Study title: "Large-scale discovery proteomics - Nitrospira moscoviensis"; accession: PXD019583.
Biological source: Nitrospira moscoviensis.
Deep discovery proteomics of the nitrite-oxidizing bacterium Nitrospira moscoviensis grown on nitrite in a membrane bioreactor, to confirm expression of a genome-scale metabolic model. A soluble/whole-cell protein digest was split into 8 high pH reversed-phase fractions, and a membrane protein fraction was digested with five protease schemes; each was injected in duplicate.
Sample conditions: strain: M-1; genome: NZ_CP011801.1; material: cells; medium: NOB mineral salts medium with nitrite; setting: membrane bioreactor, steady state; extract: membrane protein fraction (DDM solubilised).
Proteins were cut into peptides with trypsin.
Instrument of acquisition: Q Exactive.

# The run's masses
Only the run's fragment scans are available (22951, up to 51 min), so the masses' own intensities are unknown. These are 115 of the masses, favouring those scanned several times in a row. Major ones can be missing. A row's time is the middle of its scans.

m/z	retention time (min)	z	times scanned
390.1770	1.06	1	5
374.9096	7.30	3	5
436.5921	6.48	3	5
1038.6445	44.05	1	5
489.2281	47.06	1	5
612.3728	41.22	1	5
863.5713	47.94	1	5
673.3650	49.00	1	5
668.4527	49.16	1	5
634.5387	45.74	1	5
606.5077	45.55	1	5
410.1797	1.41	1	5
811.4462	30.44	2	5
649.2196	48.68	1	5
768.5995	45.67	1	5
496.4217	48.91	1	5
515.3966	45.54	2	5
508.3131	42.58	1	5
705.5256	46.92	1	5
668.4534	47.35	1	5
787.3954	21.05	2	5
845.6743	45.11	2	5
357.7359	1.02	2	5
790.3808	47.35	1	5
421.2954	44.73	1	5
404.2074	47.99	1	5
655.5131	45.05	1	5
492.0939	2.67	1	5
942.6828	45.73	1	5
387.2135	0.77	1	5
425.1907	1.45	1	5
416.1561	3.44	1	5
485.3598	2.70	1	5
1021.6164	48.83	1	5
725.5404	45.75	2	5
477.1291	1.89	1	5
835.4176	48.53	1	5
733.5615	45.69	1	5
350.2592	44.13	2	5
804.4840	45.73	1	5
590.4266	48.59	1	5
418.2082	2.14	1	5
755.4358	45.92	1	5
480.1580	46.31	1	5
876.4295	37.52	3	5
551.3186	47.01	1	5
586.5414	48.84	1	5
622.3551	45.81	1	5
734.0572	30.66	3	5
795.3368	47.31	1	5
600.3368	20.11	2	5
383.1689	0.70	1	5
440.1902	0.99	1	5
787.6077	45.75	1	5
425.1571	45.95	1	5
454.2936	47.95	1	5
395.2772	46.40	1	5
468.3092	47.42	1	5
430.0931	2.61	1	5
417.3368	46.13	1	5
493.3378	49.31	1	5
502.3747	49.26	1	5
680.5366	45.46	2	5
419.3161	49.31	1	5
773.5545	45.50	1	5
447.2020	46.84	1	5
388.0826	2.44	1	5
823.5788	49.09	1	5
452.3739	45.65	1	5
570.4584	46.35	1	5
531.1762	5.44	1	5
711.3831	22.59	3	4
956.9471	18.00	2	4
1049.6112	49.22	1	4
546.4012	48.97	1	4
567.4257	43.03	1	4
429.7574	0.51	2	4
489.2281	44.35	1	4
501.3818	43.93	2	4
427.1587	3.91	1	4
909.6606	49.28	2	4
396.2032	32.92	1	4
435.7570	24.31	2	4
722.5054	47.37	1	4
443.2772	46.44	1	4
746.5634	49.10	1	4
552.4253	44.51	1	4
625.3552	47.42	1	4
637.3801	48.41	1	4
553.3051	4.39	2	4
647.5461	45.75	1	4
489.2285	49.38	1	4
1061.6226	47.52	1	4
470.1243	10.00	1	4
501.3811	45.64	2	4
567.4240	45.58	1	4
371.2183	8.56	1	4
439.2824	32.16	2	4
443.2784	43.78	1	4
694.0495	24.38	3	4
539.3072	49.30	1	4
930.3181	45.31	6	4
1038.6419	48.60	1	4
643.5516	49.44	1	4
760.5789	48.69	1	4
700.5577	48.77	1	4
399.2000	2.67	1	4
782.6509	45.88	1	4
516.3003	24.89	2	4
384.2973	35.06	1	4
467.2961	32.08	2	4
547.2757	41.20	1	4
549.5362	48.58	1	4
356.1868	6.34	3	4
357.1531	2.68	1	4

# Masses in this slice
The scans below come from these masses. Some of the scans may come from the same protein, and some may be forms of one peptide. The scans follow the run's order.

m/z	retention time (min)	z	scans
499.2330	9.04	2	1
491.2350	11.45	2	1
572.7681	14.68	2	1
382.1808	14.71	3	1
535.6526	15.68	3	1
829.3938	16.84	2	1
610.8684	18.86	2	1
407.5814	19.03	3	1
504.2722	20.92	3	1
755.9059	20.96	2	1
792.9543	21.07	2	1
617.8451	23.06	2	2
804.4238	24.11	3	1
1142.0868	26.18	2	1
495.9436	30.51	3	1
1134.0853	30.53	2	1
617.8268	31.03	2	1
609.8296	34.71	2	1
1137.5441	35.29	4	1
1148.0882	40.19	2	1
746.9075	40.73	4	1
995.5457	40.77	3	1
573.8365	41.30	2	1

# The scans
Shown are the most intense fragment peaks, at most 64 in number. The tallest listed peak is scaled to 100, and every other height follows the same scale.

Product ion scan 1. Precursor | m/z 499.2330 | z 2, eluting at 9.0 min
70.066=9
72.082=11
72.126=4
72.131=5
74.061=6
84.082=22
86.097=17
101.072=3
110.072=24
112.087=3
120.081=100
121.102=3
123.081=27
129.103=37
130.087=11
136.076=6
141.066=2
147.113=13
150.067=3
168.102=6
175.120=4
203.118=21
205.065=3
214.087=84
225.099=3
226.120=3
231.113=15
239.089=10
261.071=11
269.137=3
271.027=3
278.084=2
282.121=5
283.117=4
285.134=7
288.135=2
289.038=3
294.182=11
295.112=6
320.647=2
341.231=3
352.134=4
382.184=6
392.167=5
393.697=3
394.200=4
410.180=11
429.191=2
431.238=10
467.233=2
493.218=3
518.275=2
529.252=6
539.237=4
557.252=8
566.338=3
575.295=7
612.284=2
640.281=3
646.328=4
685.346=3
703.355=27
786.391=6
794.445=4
Candidate: FM[+15.9949]GAGSHFK (99%)
Protein: Urate oxidase N-terminal domain-containing protein (NITMOv2_4065, A0A0K2GHX6)
Peak identities: immonium F = 120.081; y1-H2O = 129.103; y7 = 703.355; immonium H = 110.072; immonium K-NH3 = 84.082; b2-CH4SO = 231.113; y1 = 147.113; y1-NH3 = 130.087; y2 = 294.182; y3 = 431.238; y5 = 575.295; y8-CH4SO = 786.391; b2 = 295.112; int GSH = 282.121; y6 = 646.328; b3 = 352.134; y7-H2O = 685.346; b3-CH4SO = 288.135; int GSHF = 429.191; parent-CH4SO++ = 467.233; y4 = 518.275

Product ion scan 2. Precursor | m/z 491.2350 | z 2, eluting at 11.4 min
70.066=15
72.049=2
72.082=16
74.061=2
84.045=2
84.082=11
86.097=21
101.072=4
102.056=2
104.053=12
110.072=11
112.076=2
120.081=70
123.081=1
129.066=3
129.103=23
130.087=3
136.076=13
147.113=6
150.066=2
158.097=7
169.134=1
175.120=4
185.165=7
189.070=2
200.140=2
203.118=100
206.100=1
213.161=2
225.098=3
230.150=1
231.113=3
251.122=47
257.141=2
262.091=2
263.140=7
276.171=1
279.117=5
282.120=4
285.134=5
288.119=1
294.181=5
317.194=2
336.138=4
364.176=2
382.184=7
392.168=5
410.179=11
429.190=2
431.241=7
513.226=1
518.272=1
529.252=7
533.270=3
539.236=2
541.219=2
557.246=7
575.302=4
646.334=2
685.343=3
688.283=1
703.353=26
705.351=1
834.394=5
Compared with scan 1, the neutral mass is about 16.00 Da lighter. Shared peaks include scan 1's y1, y2, y3, y4, y6 and y7. Shifted by that mass: scan 1's b2 to 279.117, b3 to 336.138.
Candidate: FMGAGSHFK (99%)
Protein: Urate oxidase N-terminal domain-containing protein (NITMOv2_4065, A0A0K2GHX6)
Peak identities: immonium F = 120.081; a2 = 251.122; y7 = 703.353; y1-H2O = 129.103; immonium M = 104.053; immonium K-NH3 = 84.082; immonium H = 110.072; y3 = 431.241; y1 = 147.113; y2 = 294.181; b2 = 279.117; y8 = 834.394; int GSH = 282.120; b3 = 336.138; y1-NH3 = 130.087; y7-H2O = 685.343; y6 = 646.334; int GSHF = 429.190; y4 = 518.272; b7 = 688.283; y2-H2O = 276.171

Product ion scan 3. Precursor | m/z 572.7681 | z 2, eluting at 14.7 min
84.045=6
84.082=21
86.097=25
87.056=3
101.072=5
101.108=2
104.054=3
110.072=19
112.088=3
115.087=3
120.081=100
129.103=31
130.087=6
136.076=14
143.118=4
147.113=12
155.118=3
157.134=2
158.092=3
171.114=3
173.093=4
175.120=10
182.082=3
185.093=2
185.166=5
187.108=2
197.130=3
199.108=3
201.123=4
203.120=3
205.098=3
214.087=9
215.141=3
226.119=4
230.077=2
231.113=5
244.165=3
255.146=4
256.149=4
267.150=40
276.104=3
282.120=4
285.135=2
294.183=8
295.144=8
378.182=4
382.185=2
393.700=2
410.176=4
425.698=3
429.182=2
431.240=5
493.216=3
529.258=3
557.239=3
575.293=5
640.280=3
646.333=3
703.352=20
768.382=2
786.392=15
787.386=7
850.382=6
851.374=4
Relative to scan 1, this peptide measures about 147.07 Da heavier. Shared peaks include scan 1's y1, y2, y3, y5, y6 and y7.
Candidate: FFM[+15.9949]GAGSHFK (99%)
Protein: Urate oxidase N-terminal domain-containing protein (NITMOv2_4065, A0A0K2GHX6)
Peak identities: immonium F = 120.081; a2 = 267.150; y1-H2O = 129.103; immonium K-NH3 = 84.082; y7 = 703.352; immonium H = 110.072; y8-CH4SO = 786.392; y1 = 147.113; b2 = 295.144; y2 = 294.183; y1-NH3 = 130.087; y8 = 850.382; y3 = 431.240; y5 = 575.293; b3-CH4SO = 378.182; int GSH = 282.120; y8++ = 425.698; immonium M = 104.054; y6 = 646.333; y8-CH4SO++ = 393.700; int HF = 285.135; immonium K = 101.108

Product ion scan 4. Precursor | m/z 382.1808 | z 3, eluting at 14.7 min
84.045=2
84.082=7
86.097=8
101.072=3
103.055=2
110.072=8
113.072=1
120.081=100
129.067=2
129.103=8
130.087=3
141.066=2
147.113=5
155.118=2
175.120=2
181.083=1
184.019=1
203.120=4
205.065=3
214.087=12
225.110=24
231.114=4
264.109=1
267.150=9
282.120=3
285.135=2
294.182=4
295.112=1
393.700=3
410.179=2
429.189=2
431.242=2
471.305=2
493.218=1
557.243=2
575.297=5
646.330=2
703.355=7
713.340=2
Same neutral mass as scan 3, in a different charge state and at about the same time. Recurring here: that scan's y1, y2, y3, y5, y6 and y7.
Candidate: FFM[+15.9949]GAGSHFK (90%)
Protein: Urate oxidase N-terminal domain-containing protein (NITMOv2_4065, A0A0K2GHX6)
Peak identities: immonium F = 120.081; a2 = 267.150; y1-H2O = 129.103; immonium H = 110.072; immonium K-NH3 = 84.082; y7 = 703.355; y1 = 147.113; y5 = 575.297; y2 = 294.182; y1-NH3 = 130.087; int GA-CO = 101.072; int GSH = 282.120; int M[+15.9949]G = 205.065; y3 = 431.242; int HF = 285.135; int GA = 129.067; int GSHF = 429.189; y6 = 646.330; int GSH-H2O = 264.109; int FM[+15.9949] = 295.112

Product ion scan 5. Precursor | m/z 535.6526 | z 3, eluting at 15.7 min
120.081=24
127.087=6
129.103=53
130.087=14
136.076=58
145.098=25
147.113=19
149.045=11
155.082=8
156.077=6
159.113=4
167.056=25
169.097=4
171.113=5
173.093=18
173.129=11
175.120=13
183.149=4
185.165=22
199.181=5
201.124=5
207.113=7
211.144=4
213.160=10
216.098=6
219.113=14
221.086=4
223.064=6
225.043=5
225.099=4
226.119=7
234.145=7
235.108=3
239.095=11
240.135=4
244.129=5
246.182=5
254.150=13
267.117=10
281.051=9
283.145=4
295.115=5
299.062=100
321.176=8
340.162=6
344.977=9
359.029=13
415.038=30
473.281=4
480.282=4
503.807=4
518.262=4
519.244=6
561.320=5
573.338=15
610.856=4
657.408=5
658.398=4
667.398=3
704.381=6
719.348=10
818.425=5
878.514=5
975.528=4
Candidate: ATVIVDKNGKVAYVK (99%)
Protein: Peroxiredoxin (bcp2, A0A0K2GIB3)
Peak identities: immonium Y = 136.076; y1-H2O = 129.103; a2 = 145.098; y1 = 147.113; b2 = 173.093; y1-NH3 = 130.087; b3-H2O = 254.150; b2-H2O = 155.082; y8 = 878.514; y2 = 246.182; y10++ = 561.320; y4 = 480.282; y9++ = 503.807; y12-H2O++ = 658.398; y11++ = 610.856; y12++ = 667.398

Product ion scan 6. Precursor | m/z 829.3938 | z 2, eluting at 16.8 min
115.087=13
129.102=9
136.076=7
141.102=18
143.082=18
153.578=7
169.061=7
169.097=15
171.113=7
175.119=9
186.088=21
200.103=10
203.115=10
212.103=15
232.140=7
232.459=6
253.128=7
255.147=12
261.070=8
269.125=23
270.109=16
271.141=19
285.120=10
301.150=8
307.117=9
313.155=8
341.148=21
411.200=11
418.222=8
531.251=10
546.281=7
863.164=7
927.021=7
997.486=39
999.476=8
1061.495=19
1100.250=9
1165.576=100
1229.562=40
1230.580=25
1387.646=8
Candidate: AAQGTPAPAEM[+15.9949]AQWGR (99%)
Protein: Urate oxidase N-terminal domain-containing protein (NITMOv2_4065, A0A0K2GHX6)
Peak identities: y11-CH4SO = 1165.576; y11 = 1229.562; y9-CH4SO = 997.486; y9 = 1061.495; b3 = 271.141; b2 = 143.082; a2 = 115.087; b5-H2O = 411.200; y9++ = 531.251; y1 = 175.119; y3 = 418.222; y13 = 1387.646; y2 = 232.140; y4 = 546.281; b3-H2O = 253.128

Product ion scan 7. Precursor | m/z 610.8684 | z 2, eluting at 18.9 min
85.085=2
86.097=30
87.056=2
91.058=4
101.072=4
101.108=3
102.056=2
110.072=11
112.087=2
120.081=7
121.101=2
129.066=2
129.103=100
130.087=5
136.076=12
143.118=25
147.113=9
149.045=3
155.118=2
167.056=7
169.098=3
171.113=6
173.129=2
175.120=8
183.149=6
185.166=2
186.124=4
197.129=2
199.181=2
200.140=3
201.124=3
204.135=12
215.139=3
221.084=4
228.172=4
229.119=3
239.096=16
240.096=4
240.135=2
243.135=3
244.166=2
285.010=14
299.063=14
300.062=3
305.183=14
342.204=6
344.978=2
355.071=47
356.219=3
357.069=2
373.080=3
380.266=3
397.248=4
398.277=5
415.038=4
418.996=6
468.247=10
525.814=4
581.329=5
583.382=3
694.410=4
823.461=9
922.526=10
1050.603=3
Candidate: AVKVELLYTGK (99%)
Protein: PepSY domain-containing protein (NITMOv2_2572, A0A0K2GDF8)
Peak identities: y1-H2O = 129.103; immonium L/I = 86.097; a2 = 143.118; y3 = 305.183; y2 = 204.135; immonium Y = 136.076; y8 = 922.526; y4 = 468.247; y7 = 823.461; y1 = 147.113; b2 = 171.113; int VEL = 342.204; y1-NH3 = 130.087; b4 = 398.277; y5 = 581.329; y9++ = 525.814; y2-H2O = 186.124; y6 = 694.410; int ELL = 356.219; b4-H2O = 380.266; immonium K = 101.108; immonium E = 102.056

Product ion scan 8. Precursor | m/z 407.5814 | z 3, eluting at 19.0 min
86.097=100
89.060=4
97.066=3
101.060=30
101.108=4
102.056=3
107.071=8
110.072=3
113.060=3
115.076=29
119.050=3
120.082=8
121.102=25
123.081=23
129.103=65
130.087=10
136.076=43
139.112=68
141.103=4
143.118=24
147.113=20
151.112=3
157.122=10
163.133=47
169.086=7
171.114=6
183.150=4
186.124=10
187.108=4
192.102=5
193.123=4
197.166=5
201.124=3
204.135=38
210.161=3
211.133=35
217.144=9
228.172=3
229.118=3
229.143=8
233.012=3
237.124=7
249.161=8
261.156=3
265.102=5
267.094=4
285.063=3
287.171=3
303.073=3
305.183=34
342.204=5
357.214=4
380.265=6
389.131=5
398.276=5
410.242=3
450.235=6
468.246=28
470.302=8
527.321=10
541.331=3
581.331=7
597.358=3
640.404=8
The same neutral mass as scan 7, in a different charge state and at about the same time. The peaks in common include scan 7's b2, b4, y1, y2, y3, y4 and y5.
Candidate: AVKVELLYTGK (99%)
Protein: PepSY domain-containing protein (NITMOv2_2572, A0A0K2GDF8)
Peak identities: immonium L/I = 86.097; y1-H2O = 129.103; immonium Y = 136.076; y2 = 204.135; y3 = 305.183; y4 = 468.246; a2 = 143.118; y1 = 147.113; y2-H2O = 186.124; y1-NH3 = 130.087; b5 = 527.321; b6 = 640.404; int KVEL = 470.302; y5 = 581.331; b4-H2O = 380.265; b2 = 171.114; y4-H2O = 450.235; b4 = 398.276; int VEL = 342.204; int KVE = 357.214; b3-H2O++ = 141.103; y2-NH3 = 187.108; immonium K = 101.108; immonium E = 102.056; y3-H2O = 287.171; int VK = 228.172; int VE = 229.118; int VE-CO = 201.124

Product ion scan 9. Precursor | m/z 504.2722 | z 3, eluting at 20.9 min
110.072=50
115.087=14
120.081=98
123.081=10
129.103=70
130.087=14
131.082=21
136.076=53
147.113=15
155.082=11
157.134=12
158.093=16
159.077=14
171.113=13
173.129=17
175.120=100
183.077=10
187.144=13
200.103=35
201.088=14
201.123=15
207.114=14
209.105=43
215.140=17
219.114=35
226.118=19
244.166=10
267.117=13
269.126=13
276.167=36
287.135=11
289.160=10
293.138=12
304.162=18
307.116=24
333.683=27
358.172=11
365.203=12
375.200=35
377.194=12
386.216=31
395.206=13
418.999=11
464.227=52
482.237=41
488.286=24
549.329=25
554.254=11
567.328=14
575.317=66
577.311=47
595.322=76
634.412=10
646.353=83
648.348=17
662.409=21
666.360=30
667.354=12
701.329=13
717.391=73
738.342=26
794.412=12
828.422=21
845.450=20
Candidate: HASVSLAQAASLAER (99%)
Protein: PepSY domain-containing protein (NITMOv2_2572, A0A0K2GDF8)
Peak identities: y1 = 175.120; y6 = 646.353; b6 = 595.322; y7 = 717.391; y5 = 575.317; b5-H2O = 464.227; immonium H = 110.072; b6-H2O = 577.311; b2 = 209.105; b5 = 482.237; y3 = 375.200; int AQ = 200.103; b7 = 666.360; b7++ = 333.683; y4 = 488.286; int AS-CO = 131.082; y8-NH3 = 828.422; y8 = 845.450; y2 = 304.162; int SL-CO = 173.129; b7-H2O = 648.348; y1-NH3 = 158.093; int SL = 201.123; a6 = 567.328; int AS = 159.077; int AE = 201.088; b4 = 395.206; b8 = 794.412; b4-H2O = 377.194; y2-NH3 = 287.135; y3-NH3 = 358.172; int AE-H2O = 183.077; b6-H2O++ = 289.160

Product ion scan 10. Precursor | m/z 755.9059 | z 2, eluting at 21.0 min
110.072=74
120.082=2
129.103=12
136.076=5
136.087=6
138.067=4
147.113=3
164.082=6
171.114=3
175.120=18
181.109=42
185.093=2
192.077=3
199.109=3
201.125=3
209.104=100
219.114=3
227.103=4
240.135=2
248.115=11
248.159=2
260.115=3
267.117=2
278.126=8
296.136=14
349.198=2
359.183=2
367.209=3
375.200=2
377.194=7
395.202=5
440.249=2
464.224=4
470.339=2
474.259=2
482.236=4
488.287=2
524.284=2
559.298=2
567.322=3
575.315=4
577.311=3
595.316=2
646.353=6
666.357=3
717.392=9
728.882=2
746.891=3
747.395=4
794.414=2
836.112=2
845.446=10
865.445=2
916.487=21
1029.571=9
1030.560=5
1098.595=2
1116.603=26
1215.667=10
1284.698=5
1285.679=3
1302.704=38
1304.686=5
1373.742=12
The same neutral mass as scan 9, at another charge and at about the same time. Shared peaks include scan 9's b8, y1, y3, y4, y5, y6, y7 and y8.
Candidate: HASVSLAQAASLAER (99%)
Protein: PepSY domain-containing protein (NITMOv2_2572, A0A0K2GDF8)
Peak identities: b2 = 209.104; immonium H = 110.072; a2 = 181.109; y13 = 1302.704; y11 = 1116.603; y9 = 916.487; y1 = 175.120; b3 = 296.136; y14 = 1373.742; y8 = 845.446; y12 = 1215.667; y10 = 1029.571; y7 = 717.392; b3-H2O = 278.126; b4-H2O = 377.194; y6 = 646.353; b4 = 395.202; y13-H2O = 1284.698; y5 = 575.315; b5-H2O = 464.224; b5 = 482.236; parent-NH3++ = 747.395; b6-H2O = 577.311; y13-NH3 = 1285.679; parent-H2O++ = 746.891; a4 = 367.209; b7 = 666.357; a6 = 567.322; int SL = 201.125; y4 = 488.287; b8 = 794.414; b9 = 865.445; b6 = 595.316; y3 = 375.200; y11-H2O = 1098.595

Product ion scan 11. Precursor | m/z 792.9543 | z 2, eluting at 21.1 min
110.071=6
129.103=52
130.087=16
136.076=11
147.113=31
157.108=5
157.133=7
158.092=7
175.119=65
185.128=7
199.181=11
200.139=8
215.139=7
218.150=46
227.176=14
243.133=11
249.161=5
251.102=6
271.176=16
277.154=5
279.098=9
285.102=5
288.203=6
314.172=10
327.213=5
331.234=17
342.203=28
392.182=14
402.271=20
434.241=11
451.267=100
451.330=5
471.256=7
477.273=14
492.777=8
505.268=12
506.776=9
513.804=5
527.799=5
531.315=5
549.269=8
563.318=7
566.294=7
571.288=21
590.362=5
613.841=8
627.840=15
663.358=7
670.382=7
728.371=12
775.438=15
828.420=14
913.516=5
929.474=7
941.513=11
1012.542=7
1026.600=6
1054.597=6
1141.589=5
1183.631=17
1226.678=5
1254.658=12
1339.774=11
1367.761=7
Candidate: VAREDKEILEALAK (99%)
Protein: Peroxiredoxin (bcp2, A0A0K2GIB3)
Peak identities: y1-H2O = 129.103; y2 = 218.150; y1 = 147.113; b5 = 571.288; y4 = 402.271; b10 = 1183.631; y3 = 331.234; y1-NH3 = 130.087; b11++ = 627.840; b7 = 828.420; b11 = 1254.658; b8 = 941.513; int LEA = 314.172; y2-H2O = 200.139; b12 = 1367.761; b8++ = 471.256; b9 = 1054.597; a9 = 1026.600; a8 = 913.516; y5 = 531.315; a11 = 1226.678; b3 = 327.213; b9++ = 527.799

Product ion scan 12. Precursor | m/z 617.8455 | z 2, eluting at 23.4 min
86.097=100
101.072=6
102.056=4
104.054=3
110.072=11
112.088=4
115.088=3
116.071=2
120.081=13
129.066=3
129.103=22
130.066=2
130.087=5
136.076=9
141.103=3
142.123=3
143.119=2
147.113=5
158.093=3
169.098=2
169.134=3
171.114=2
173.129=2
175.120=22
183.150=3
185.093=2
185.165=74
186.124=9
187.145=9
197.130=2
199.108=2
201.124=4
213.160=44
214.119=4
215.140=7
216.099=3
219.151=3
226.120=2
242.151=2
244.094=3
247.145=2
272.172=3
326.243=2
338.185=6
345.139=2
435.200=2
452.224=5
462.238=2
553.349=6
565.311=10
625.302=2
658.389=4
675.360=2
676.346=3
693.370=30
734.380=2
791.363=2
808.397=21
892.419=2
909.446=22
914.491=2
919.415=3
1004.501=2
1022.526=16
Candidate: VLITDAYQRR (35%)
Protein: Restriction endonuclease (NITMOv2_3339, A0A0K2GGI0), if the peptide is right
Peak identities: immonium L/I = 86.097; a2 = 185.165; b2 = 213.160; y5 = 693.370; y7 = 909.446; y1 = 175.120; y6 = 808.397; y8 = 1022.526; immonium Y = 136.076; immonium R-NH3 = 112.088; y5-NH3 = 676.346; y1-NH3 = 158.093; y6-NH3 = 791.363; b3 = 326.243; y7-NH3 = 892.419; y8-H2O = 1004.501

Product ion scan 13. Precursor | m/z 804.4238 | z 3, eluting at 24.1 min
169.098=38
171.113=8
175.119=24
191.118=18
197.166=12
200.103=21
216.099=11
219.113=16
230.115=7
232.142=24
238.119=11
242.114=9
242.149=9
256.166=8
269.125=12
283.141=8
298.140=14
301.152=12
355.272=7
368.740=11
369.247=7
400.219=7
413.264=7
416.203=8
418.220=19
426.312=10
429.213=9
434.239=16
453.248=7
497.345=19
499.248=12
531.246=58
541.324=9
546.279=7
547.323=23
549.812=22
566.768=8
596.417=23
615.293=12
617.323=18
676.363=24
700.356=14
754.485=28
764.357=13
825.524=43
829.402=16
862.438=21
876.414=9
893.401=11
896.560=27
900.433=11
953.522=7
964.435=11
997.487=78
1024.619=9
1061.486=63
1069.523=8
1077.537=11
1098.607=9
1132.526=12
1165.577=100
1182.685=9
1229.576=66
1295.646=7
Compared with scan 6, this peptide measures about 753.48 Da heavier. The peaks in common include scan 6's y1, y2, y3, y4, y9, y9++ and y11. Moved by the same mass: that scan's b2 to 896.560 (b10 here), b3 to 1024.619 (b11 here).
Candidate: KIIAAVSAAAQGTPAPAEM[+15.9949]AQWGR (99%)
Protein: Urate oxidase N-terminal domain-containing protein (NITMOv2_4065, A0A0K2GHX6)
Peak identities: y11-CH4SO = 1165.577; y9-CH4SO = 997.487; y11 = 1229.576; y9 = 1061.486; y9++ = 531.246; b9 = 825.524; int PA = 169.098; b8 = 754.485; b10 = 896.560; y1 = 175.119; y2 = 232.142; b6 = 596.417; int AQ = 200.103; b5 = 497.345; y3 = 418.220; y5 = 617.323; y16++ = 829.402; y6-CH4SO = 700.356; int PAE = 298.140; y6 = 764.357; y9-CH4SO++ = 499.248; int SAAA = 301.152; y10 = 1132.526; y11++ = 615.293; y7 = 893.401; y8 = 964.435; y8-CH4SO = 900.433; b8-H2O++ = 368.740; b4 = 426.312; int AAV = 242.149; b13 = 1182.685; b12++ = 541.324; b11 = 1024.619; int IAA = 256.166; int AV = 171.113; y10++ = 566.768; int SAA = 230.115; b9++ = 413.264; b3 = 355.272; y4 = 546.279

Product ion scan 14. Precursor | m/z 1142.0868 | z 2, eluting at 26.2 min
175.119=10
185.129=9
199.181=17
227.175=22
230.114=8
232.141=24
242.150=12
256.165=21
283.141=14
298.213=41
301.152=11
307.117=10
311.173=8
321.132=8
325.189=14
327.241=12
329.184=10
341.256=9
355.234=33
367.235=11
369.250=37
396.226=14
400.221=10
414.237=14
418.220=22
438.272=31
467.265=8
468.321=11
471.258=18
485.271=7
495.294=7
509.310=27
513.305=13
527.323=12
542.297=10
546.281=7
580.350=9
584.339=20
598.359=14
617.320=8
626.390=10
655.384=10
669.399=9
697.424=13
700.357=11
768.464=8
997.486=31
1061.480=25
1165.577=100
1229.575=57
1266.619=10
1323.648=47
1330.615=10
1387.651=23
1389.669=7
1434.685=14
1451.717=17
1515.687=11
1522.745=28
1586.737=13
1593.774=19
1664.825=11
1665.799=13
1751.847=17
Relative to scan 13, this peptide measures about 128.09 Da lighter. Shared peaks include scan 13's y1, y2, y3, y4, y5, y9 and y11. Moved by the same mass: scan 13's b3 to 227.175 (b2 here), b4 to 298.213 (b3 here), b5 to 369.250 (b4 here), b6 to 468.321 (b5 here), b8 to 626.390 (b7 here).
Candidate: IIAAVSAAAQGTPAPAEM[+15.9949]AQWGR (99%)
Protein: Urate oxidase N-terminal domain-containing protein (NITMOv2_4065, A0A0K2GHX6)
Peak identities: y11-CH4SO = 1165.577; y11 = 1229.575; y13-CH4SO = 1323.648; b3 = 298.213; b4 = 369.250; int IAAV = 355.234; y9-CH4SO = 997.486; y15-CH4SO = 1522.745; y9 = 1061.480; y2 = 232.141; y13 = 1387.651; b2 = 227.175; y3 = 418.220; int IAA = 256.165; y16-CH4SO = 1593.774; a2 = 199.181; y18-CH4SO = 1751.847; b8 = 697.424; y15 = 1586.737; int AAV = 242.150; b5 = 468.321; y14 = 1515.687; y17-CH4SO = 1664.825; int SAAA = 301.152; y6-CH4SO = 700.357; b7 = 626.390; y1 = 175.119; y12 = 1330.615; int AAVS = 329.184; y12-CH4SO = 1266.619; a4 = 341.256; b9 = 768.464; int SAA = 230.114; y5 = 617.320; y4 = 546.281

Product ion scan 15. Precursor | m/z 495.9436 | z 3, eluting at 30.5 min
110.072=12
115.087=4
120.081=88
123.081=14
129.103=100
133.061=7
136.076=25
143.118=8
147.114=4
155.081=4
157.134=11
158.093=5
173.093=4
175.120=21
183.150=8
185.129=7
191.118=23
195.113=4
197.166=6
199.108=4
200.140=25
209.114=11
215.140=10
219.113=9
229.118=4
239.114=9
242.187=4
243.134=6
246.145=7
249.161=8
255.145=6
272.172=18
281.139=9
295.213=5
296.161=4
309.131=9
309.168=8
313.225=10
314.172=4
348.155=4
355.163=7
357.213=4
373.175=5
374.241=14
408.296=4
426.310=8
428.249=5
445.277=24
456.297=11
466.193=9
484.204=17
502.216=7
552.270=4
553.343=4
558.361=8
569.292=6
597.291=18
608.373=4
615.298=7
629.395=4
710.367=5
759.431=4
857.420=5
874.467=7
Candidate: EDKEILEALAKLN (99%)
Protein: Peroxiredoxin (bcp2, A0A0K2GIB3)
Peak identities: y4 = 445.277; b5-H2O = 597.291; b4-H2O = 484.204; y3 = 374.241; int LAK = 313.225; y5 = 558.361; int LAKL = 426.310; y2 = 246.145; b4 = 502.216; b5 = 615.298; b3-H2O = 355.163; y1 = 133.061; b7 = 857.420; b6-H2O = 710.367; y4-NH3 = 428.249; b3 = 373.175; y6 = 629.395; int LEA-H2O = 296.161; int LEA = 314.172; y3-NH3 = 357.213; y2-NH3 = 229.118

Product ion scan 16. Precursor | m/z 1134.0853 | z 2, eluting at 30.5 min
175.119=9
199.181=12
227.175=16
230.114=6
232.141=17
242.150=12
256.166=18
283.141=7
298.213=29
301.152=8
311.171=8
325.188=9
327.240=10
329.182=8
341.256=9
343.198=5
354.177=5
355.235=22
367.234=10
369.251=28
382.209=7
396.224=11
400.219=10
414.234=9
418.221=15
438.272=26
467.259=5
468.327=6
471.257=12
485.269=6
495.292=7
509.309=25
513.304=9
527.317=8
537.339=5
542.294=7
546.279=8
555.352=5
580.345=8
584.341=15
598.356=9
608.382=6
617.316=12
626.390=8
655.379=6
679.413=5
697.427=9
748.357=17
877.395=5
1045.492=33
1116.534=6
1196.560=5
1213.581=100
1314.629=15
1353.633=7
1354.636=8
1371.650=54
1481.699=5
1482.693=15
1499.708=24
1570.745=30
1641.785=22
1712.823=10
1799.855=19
Compared with scan 14, the neutral mass is about 16.00 Da lighter. The peaks in common include scan 14's b4, b7, b8, y1, y2, y3, y4 and y5. Shifted by that mass: that scan's y9 to 1045.492, y11 to 1213.581, y12 to 1314.629, y13 to 1371.650, y14 to 1499.708.
Candidate: IIAAVSAAAQGTPAPAEMAQWGR (99%)
Protein: Urate oxidase N-terminal domain-containing protein (NITMOv2_4065, A0A0K2GHX6)
Peak identities: y11 = 1213.581; y13 = 1371.650; y9 = 1045.492; y15 = 1570.745; b3 = 298.213; b4 = 369.251; y14 = 1499.708; int IAAV = 355.235; y16 = 1641.785; y18 = 1799.855; int IAA = 256.166; y6 = 748.357; y2 = 232.141; b2 = 227.175; y14-NH3 = 1482.693; y3 = 418.221; y12 = 1314.629; int AAV = 242.150; y5 = 617.316; a2 = 199.181; y17 = 1712.823; a4 = 341.256; b8 = 697.427; y1 = 175.119; y4 = 546.279; b7 = 626.390; int AAVS = 329.182; y13-H2O isotope = 1354.636; int SAAA = 301.152; y13-H2O = 1353.633; b7-H2O = 608.382; int SAA = 230.114; y10 = 1116.534; y11-NH3 = 1196.560; b6 = 555.352; b8-H2O = 679.413; y7 = 877.395; y14-H2O = 1481.699; b6-H2O = 537.339

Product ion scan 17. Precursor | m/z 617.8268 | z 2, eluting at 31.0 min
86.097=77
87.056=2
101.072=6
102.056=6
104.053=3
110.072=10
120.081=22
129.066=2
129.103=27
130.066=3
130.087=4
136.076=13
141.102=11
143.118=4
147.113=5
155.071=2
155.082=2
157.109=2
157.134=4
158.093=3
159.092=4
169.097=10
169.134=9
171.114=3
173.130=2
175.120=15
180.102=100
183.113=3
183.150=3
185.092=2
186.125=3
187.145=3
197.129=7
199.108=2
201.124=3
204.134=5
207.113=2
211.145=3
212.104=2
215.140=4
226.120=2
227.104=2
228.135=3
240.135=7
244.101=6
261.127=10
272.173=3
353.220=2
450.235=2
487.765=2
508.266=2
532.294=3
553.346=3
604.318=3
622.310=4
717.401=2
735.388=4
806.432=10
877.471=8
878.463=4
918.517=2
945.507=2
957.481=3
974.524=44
Candidate: LM[+15.9949]PAALNWFR (99%)
Protein: Urate oxidase N-terminal domain-containing protein (NITMOv2_4065, A0A0K2GHX6)
Peak identities: immonium L/I = 86.097; y8 = 974.524; immonium F = 120.081; y1 = 175.120; int PA-CO = 141.102; int PA = 169.097; b2 = 261.127; y6 = 806.432; y7 = 877.471; int PAA = 240.135; b2-CH4SO = 197.129; y5 = 735.388; y4 = 622.310; immonium W = 159.092; y1-NH3 = 158.093; int LN = 228.135; immonium M = 104.053; int PAAL = 353.220; y1-H2O = 157.109; y3 = 508.266; immonium N = 87.056; y8++ = 487.765

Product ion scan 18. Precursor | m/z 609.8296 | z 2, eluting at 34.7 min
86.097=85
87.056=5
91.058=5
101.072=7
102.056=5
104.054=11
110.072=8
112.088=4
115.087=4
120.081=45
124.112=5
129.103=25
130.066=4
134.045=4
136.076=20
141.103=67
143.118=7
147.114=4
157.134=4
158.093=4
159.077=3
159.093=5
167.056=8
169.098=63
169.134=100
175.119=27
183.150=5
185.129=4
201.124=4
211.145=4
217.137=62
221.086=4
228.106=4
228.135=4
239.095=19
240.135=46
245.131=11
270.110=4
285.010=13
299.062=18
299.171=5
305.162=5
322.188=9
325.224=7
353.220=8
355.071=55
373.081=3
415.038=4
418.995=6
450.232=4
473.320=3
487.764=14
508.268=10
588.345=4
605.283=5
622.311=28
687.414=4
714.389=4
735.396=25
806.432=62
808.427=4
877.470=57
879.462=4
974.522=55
Relative to scan 17, the neutral mass is about 15.99 Da lighter. Recurring here: scan 17's y1, y3, y4, y5, y6, y7, y8 and y8++. Moved by the same mass: that scan's b2 to 245.131.
Candidate: LMPAALNWFR (99%)
Protein: Urate oxidase N-terminal domain-containing protein (NITMOv2_4065, A0A0K2GHX6)
Peak identities: immonium L/I = 86.097; int PA-CO = 141.103; int PA = 169.098; a2 = 217.137; y6 = 806.432; y7 = 877.470; y8 = 974.522; int PAA = 240.135; immonium F = 120.081; y4 = 622.311; y1 = 175.119; y5 = 735.396; y8++ = 487.764; immonium M = 104.054; b2 = 245.131; y3 = 508.268; y2 = 322.188; int PAAL = 353.220; immonium W = 159.093; y4-NH3 = 605.283; int ALN = 299.171; immonium N = 87.056; y2-NH3 = 305.162; immonium R-NH3 = 112.088; b8-H2O = 879.462; int LN = 228.135; y1-NH3 = 158.093; int AL-CO = 157.134; int AL = 185.129

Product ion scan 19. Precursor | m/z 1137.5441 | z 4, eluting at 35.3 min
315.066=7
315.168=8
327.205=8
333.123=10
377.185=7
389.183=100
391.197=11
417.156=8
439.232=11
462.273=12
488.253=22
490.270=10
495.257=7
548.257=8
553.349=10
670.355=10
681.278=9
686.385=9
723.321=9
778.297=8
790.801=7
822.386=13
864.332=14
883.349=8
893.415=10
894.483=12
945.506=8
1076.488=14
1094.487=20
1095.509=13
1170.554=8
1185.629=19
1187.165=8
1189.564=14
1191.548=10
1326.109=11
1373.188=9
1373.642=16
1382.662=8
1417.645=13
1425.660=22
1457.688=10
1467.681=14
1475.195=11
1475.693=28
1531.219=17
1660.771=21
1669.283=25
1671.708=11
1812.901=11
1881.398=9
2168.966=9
Candidate: no peptide assigned

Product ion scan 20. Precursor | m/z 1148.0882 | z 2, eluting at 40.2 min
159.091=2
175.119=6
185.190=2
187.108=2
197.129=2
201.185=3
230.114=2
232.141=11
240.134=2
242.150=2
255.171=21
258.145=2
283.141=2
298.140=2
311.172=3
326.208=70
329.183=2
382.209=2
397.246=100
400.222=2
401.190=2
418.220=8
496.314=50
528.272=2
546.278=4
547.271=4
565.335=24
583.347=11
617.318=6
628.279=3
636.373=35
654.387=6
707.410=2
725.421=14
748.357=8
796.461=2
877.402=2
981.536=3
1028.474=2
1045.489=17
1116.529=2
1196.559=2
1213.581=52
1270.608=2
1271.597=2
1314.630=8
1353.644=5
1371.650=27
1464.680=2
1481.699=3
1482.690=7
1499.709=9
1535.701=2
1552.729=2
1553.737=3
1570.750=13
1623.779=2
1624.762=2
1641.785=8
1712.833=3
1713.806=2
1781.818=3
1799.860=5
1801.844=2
Against scan 16, this peptide measures about 28.01 Da heavier. Shared peaks include scan 16's y11, y12, y13, y14, y15, y16, y17 and y18. Moved by the same mass: that scan's b4 to 397.246, b6 to 583.347, b7 to 654.387, b8 to 725.421.
Candidate: [+27.9949]-IIAAVSAAAQGTPAPAEMAQWGR (90%)
Protein: Urate oxidase N-terminal domain-containing protein (NITMOv2_4065, A0A0K2GHX6)
Peak identities: b4 = 397.246; b3 = 326.208; y11 = 1213.581; b5 = 496.314; b7-H2O = 636.373; y13 = 1371.650; b6-H2O = 565.335; b2 = 255.171; y9 = 1045.489; b8 = 725.421; y15 = 1570.750; b6 = 583.347; y2 = 232.141; y14 = 1499.709; y12 = 1314.630; y16 = 1641.785; y3 = 418.220; y6 = 748.357; y14-NH3 = 1482.690; b7 = 654.387; y1 = 175.119; y5 = 617.318; y18 = 1799.860; y13-H2O = 1353.644; y4 = 546.278; y17 = 1712.833; b11 = 981.536; y14-H2O = 1481.699; int PAEMAQ = 628.279; y15-H2O isotope = 1553.737; y16-H2O = 1623.779; y11-NH3 = 1196.559; immonium W = 159.091; y15-H2O = 1552.729; y10 = 1116.529; int AAVS = 329.183; y7 = 877.402; y3-NH3 = 401.190; y9-NH3 = 1028.474; b9 = 796.461; int SAA = 230.114; int APA = 240.134; b8-H2O = 707.410; int AVS = 258.145; int VS = 187.108; int PAE = 298.140; y16-NH3 = 1624.762; int AAV = 242.150; y4-H2O = 528.272

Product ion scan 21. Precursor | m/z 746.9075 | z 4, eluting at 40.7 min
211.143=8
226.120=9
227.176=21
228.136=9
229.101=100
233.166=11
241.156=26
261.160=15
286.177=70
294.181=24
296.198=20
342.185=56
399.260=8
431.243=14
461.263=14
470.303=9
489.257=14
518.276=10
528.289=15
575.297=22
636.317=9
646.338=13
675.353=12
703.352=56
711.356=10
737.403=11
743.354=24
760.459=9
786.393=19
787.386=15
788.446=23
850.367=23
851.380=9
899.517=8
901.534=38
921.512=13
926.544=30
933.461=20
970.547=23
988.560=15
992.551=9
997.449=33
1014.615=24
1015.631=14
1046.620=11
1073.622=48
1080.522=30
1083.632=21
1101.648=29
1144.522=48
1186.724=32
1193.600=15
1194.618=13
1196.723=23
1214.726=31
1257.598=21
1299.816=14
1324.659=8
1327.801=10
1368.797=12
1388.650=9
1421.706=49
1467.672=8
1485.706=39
Compared with scan 3, this peptide measures about 1840.08 Da heavier. Recurring here: scan 3's y2, y3, y5, y6 and y7.
Candidate: TALLASRVNFLLSIPMLFFM[+15.9949]GAGSHFK (99%)
Protein: Urate oxidase N-terminal domain-containing protein (NITMOv2_4065, A0A0K2GHX6)
Peak identities: b3 = 286.177; int IPM = 342.185; y7 = 703.352; y13-CH4SO = 1421.706; b10 = 1073.622; y10 = 1144.522; y13 = 1485.706; y9 = 997.449; y10-CH4SO = 1080.522; b9 = 926.544; y2 = 294.181; y13++ = 743.354; y5 = 575.297; y11 = 1257.598; y9-CH4SO = 933.461; y8-CH4SO = 786.393; y3 = 431.243; int PMLF = 489.257; y6 = 646.338; b13-H2O = 1368.797; y13-CH4SO++ = 711.356; y4 = 518.276; b5 = 470.303; y12 = 1388.650; y13-H2O = 1467.672; y12-CH4SO = 1324.659; b4 = 399.260

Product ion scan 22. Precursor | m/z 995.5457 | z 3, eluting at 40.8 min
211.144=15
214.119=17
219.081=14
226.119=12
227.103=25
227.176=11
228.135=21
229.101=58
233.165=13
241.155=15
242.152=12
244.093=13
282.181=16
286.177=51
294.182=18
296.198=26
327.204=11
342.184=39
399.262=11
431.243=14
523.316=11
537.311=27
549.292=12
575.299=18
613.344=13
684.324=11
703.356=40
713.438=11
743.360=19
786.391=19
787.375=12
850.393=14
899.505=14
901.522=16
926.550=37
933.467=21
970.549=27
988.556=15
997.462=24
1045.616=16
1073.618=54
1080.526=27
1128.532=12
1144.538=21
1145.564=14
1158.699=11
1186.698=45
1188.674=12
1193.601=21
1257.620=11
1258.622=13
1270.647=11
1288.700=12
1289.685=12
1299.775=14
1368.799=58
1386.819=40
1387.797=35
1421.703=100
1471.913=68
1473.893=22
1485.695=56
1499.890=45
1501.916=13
The same neutral mass as scan 21, in a different charge state and at about the same time. Recurring here: scan 21's y3, y5, y7, y9, y10, y11, y13 and y13++.
Candidate: TALLASRVNFLLSIPMLFFM[+15.9949]GAGSHFK (90%)
Protein: Urate oxidase N-terminal domain-containing protein (NITMOv2_4065, A0A0K2GHX6)
Peak identities: y13-CH4SO = 1421.703; a14 = 1471.913; b13-H2O = 1368.799; int PM = 229.101; y13 = 1485.695; b10 = 1073.618; b3 = 286.177; b14 = 1499.890; b11 = 1186.698; y7 = 703.356; b13 = 1386.819; int IPM = 342.184; b9 = 926.550; y10-CH4SO = 1080.526; b10++ = 537.311; y9 = 997.462; y9-CH4SO = 933.467; y10 = 1144.538; y8-CH4SO = 786.391; y13++ = 743.360; y5 = 575.299; y2 = 294.182; int VN = 214.119; a10 = 1045.616; int IP = 211.144; y3 = 431.243; y8 = 850.393; b12 = 1299.775; y11 isotope = 1258.622; a11 = 1158.699; y11 = 1257.620; b7 = 713.438; int LL = 227.176; b4 = 399.262

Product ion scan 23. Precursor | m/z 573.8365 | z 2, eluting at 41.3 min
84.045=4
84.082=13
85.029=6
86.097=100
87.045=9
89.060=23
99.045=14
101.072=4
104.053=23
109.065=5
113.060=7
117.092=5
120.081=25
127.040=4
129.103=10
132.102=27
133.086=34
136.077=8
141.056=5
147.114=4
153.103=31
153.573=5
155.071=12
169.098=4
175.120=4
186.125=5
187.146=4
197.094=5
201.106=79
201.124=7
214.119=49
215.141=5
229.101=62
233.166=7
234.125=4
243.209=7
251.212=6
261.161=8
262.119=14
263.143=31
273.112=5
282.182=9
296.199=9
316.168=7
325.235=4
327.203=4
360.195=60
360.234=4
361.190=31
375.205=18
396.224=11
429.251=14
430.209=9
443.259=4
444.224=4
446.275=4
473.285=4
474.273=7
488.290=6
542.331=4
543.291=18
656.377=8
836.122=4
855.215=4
Candidate: VNFLLSIPML (99%)
Protein: Urate oxidase N-terminal domain-containing protein (NITMOv2_4065, A0A0K2GHX6)
Peak identities: immonium L/I = 86.097; int PM-CO = 201.106; int PM = 229.101; y3 = 360.195; b2 = 214.119; y2 = 263.143; b3 = 361.190; y1 = 132.102; immonium F = 120.081; immonium M = 104.053; int NFL = 375.205; int NF = 262.119; int FL = 261.161; b6-H2O = 656.377; int LS = 201.124; b4 = 474.273; int FL-CO = 233.166; int NFLL = 488.290; b2-NH3 = 197.094; a2 = 186.125; int NF-CO = 234.125; a4 = 446.275; y4 = 473.285

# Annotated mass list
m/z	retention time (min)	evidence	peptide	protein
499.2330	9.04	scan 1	FM[+15.9949]GAGSHFK	Urate oxidase N-terminal domain-containing protein (A0A0K2GHX6)
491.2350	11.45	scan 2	FMGAGSHFK	Urate oxidase N-terminal domain-containing protein (A0A0K2GHX6)
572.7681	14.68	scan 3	FFM[+15.9949]GAGSHFK	Urate oxidase N-terminal domain-containing protein (A0A0K2GHX6)
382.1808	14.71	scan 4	FFM[+15.9949]GAGSHFK	Urate oxidase N-terminal domain-containing protein (A0A0K2GHX6)
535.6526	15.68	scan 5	ATVIVDKNGKVAYVK	bcp2
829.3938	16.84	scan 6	AAQGTPAPAEM[+15.9949]AQWGR	Urate oxidase N-terminal domain-containing protein (A0A0K2GHX6)
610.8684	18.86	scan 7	AVKVELLYTGK	PepSY domain-containing protein (A0A0K2GDF8)
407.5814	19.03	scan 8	AVKVELLYTGK	PepSY domain-containing protein (A0A0K2GDF8)
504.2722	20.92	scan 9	HASVSLAQAASLAER	PepSY domain-containing protein (A0A0K2GDF8)
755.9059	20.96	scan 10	HASVSLAQAASLAER	PepSY domain-containing protein (A0A0K2GDF8)
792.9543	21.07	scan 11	VAREDKEILEALAK	bcp2
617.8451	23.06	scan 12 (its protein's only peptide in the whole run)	VLITDAYQRR (only a guess)	Restriction endonuclease (A0A0K2GGI0), if the peptide is right (rests on one peptide)
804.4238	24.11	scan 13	KIIAAVSAAAQGTPAPAEM[+15.9949]AQWGR	Urate oxidase N-terminal domain-containing protein (A0A0K2GHX6)
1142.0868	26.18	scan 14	IIAAVSAAAQGTPAPAEM[+15.9949]AQWGR	Urate oxidase N-terminal domain-containing protein (A0A0K2GHX6)
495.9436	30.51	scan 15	EDKEILEALAKLN	bcp2
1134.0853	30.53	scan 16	IIAAVSAAAQGTPAPAEMAQWGR	Urate oxidase N-terminal domain-containing protein (A0A0K2GHX6)
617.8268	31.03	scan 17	LM[+15.9949]PAALNWFR	Urate oxidase N-terminal domain-containing protein (A0A0K2GHX6)
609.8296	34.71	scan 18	LMPAALNWFR	Urate oxidase N-terminal domain-containing protein (A0A0K2GHX6)
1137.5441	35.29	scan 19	unknown	-
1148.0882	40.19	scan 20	[+27.9949]-IIAAVSAAAQGTPAPAEMAQWGR	Urate oxidase N-terminal domain-containing protein (A0A0K2GHX6)
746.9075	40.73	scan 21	TALLASRVNFLLSIPMLFFM[+15.9949]GAGSHFK	Urate oxidase N-terminal domain-containing protein (A0A0K2GHX6)
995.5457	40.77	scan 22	TALLASRVNFLLSIPMLFFM[+15.9949]GAGSHFK	Urate oxidase N-terminal domain-containing protein (A0A0K2GHX6)
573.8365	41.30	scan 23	VNFLLSIPML	Urate oxidase N-terminal domain-containing protein (A0A0K2GHX6)

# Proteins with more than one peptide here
- Scans 1, 2, 3, 4, 6, 13, 14, 16, 17, 18, 20, 21, 22 and 23: 8 peptides of Urate oxidase N-terminal domain-containing protein (NITMOv2_4065, A0A0K2GHX6). These scans cover residues 84-93 and 145-195 of its 195 residues.
- Scans 5, 11 and 15: 3 peptides of Peroxiredoxin (bcp2, A0A0K2GIB3). These scans cover residues 121-135 and 141-156 of its 156 residues.
- Scans 7, 8, 9 and 10: 2 peptides of PepSY domain-containing protein (NITMOv2_2572, A0A0K2GDF8). These scans cover residues 33-47 and 53-63 of its 92 residues.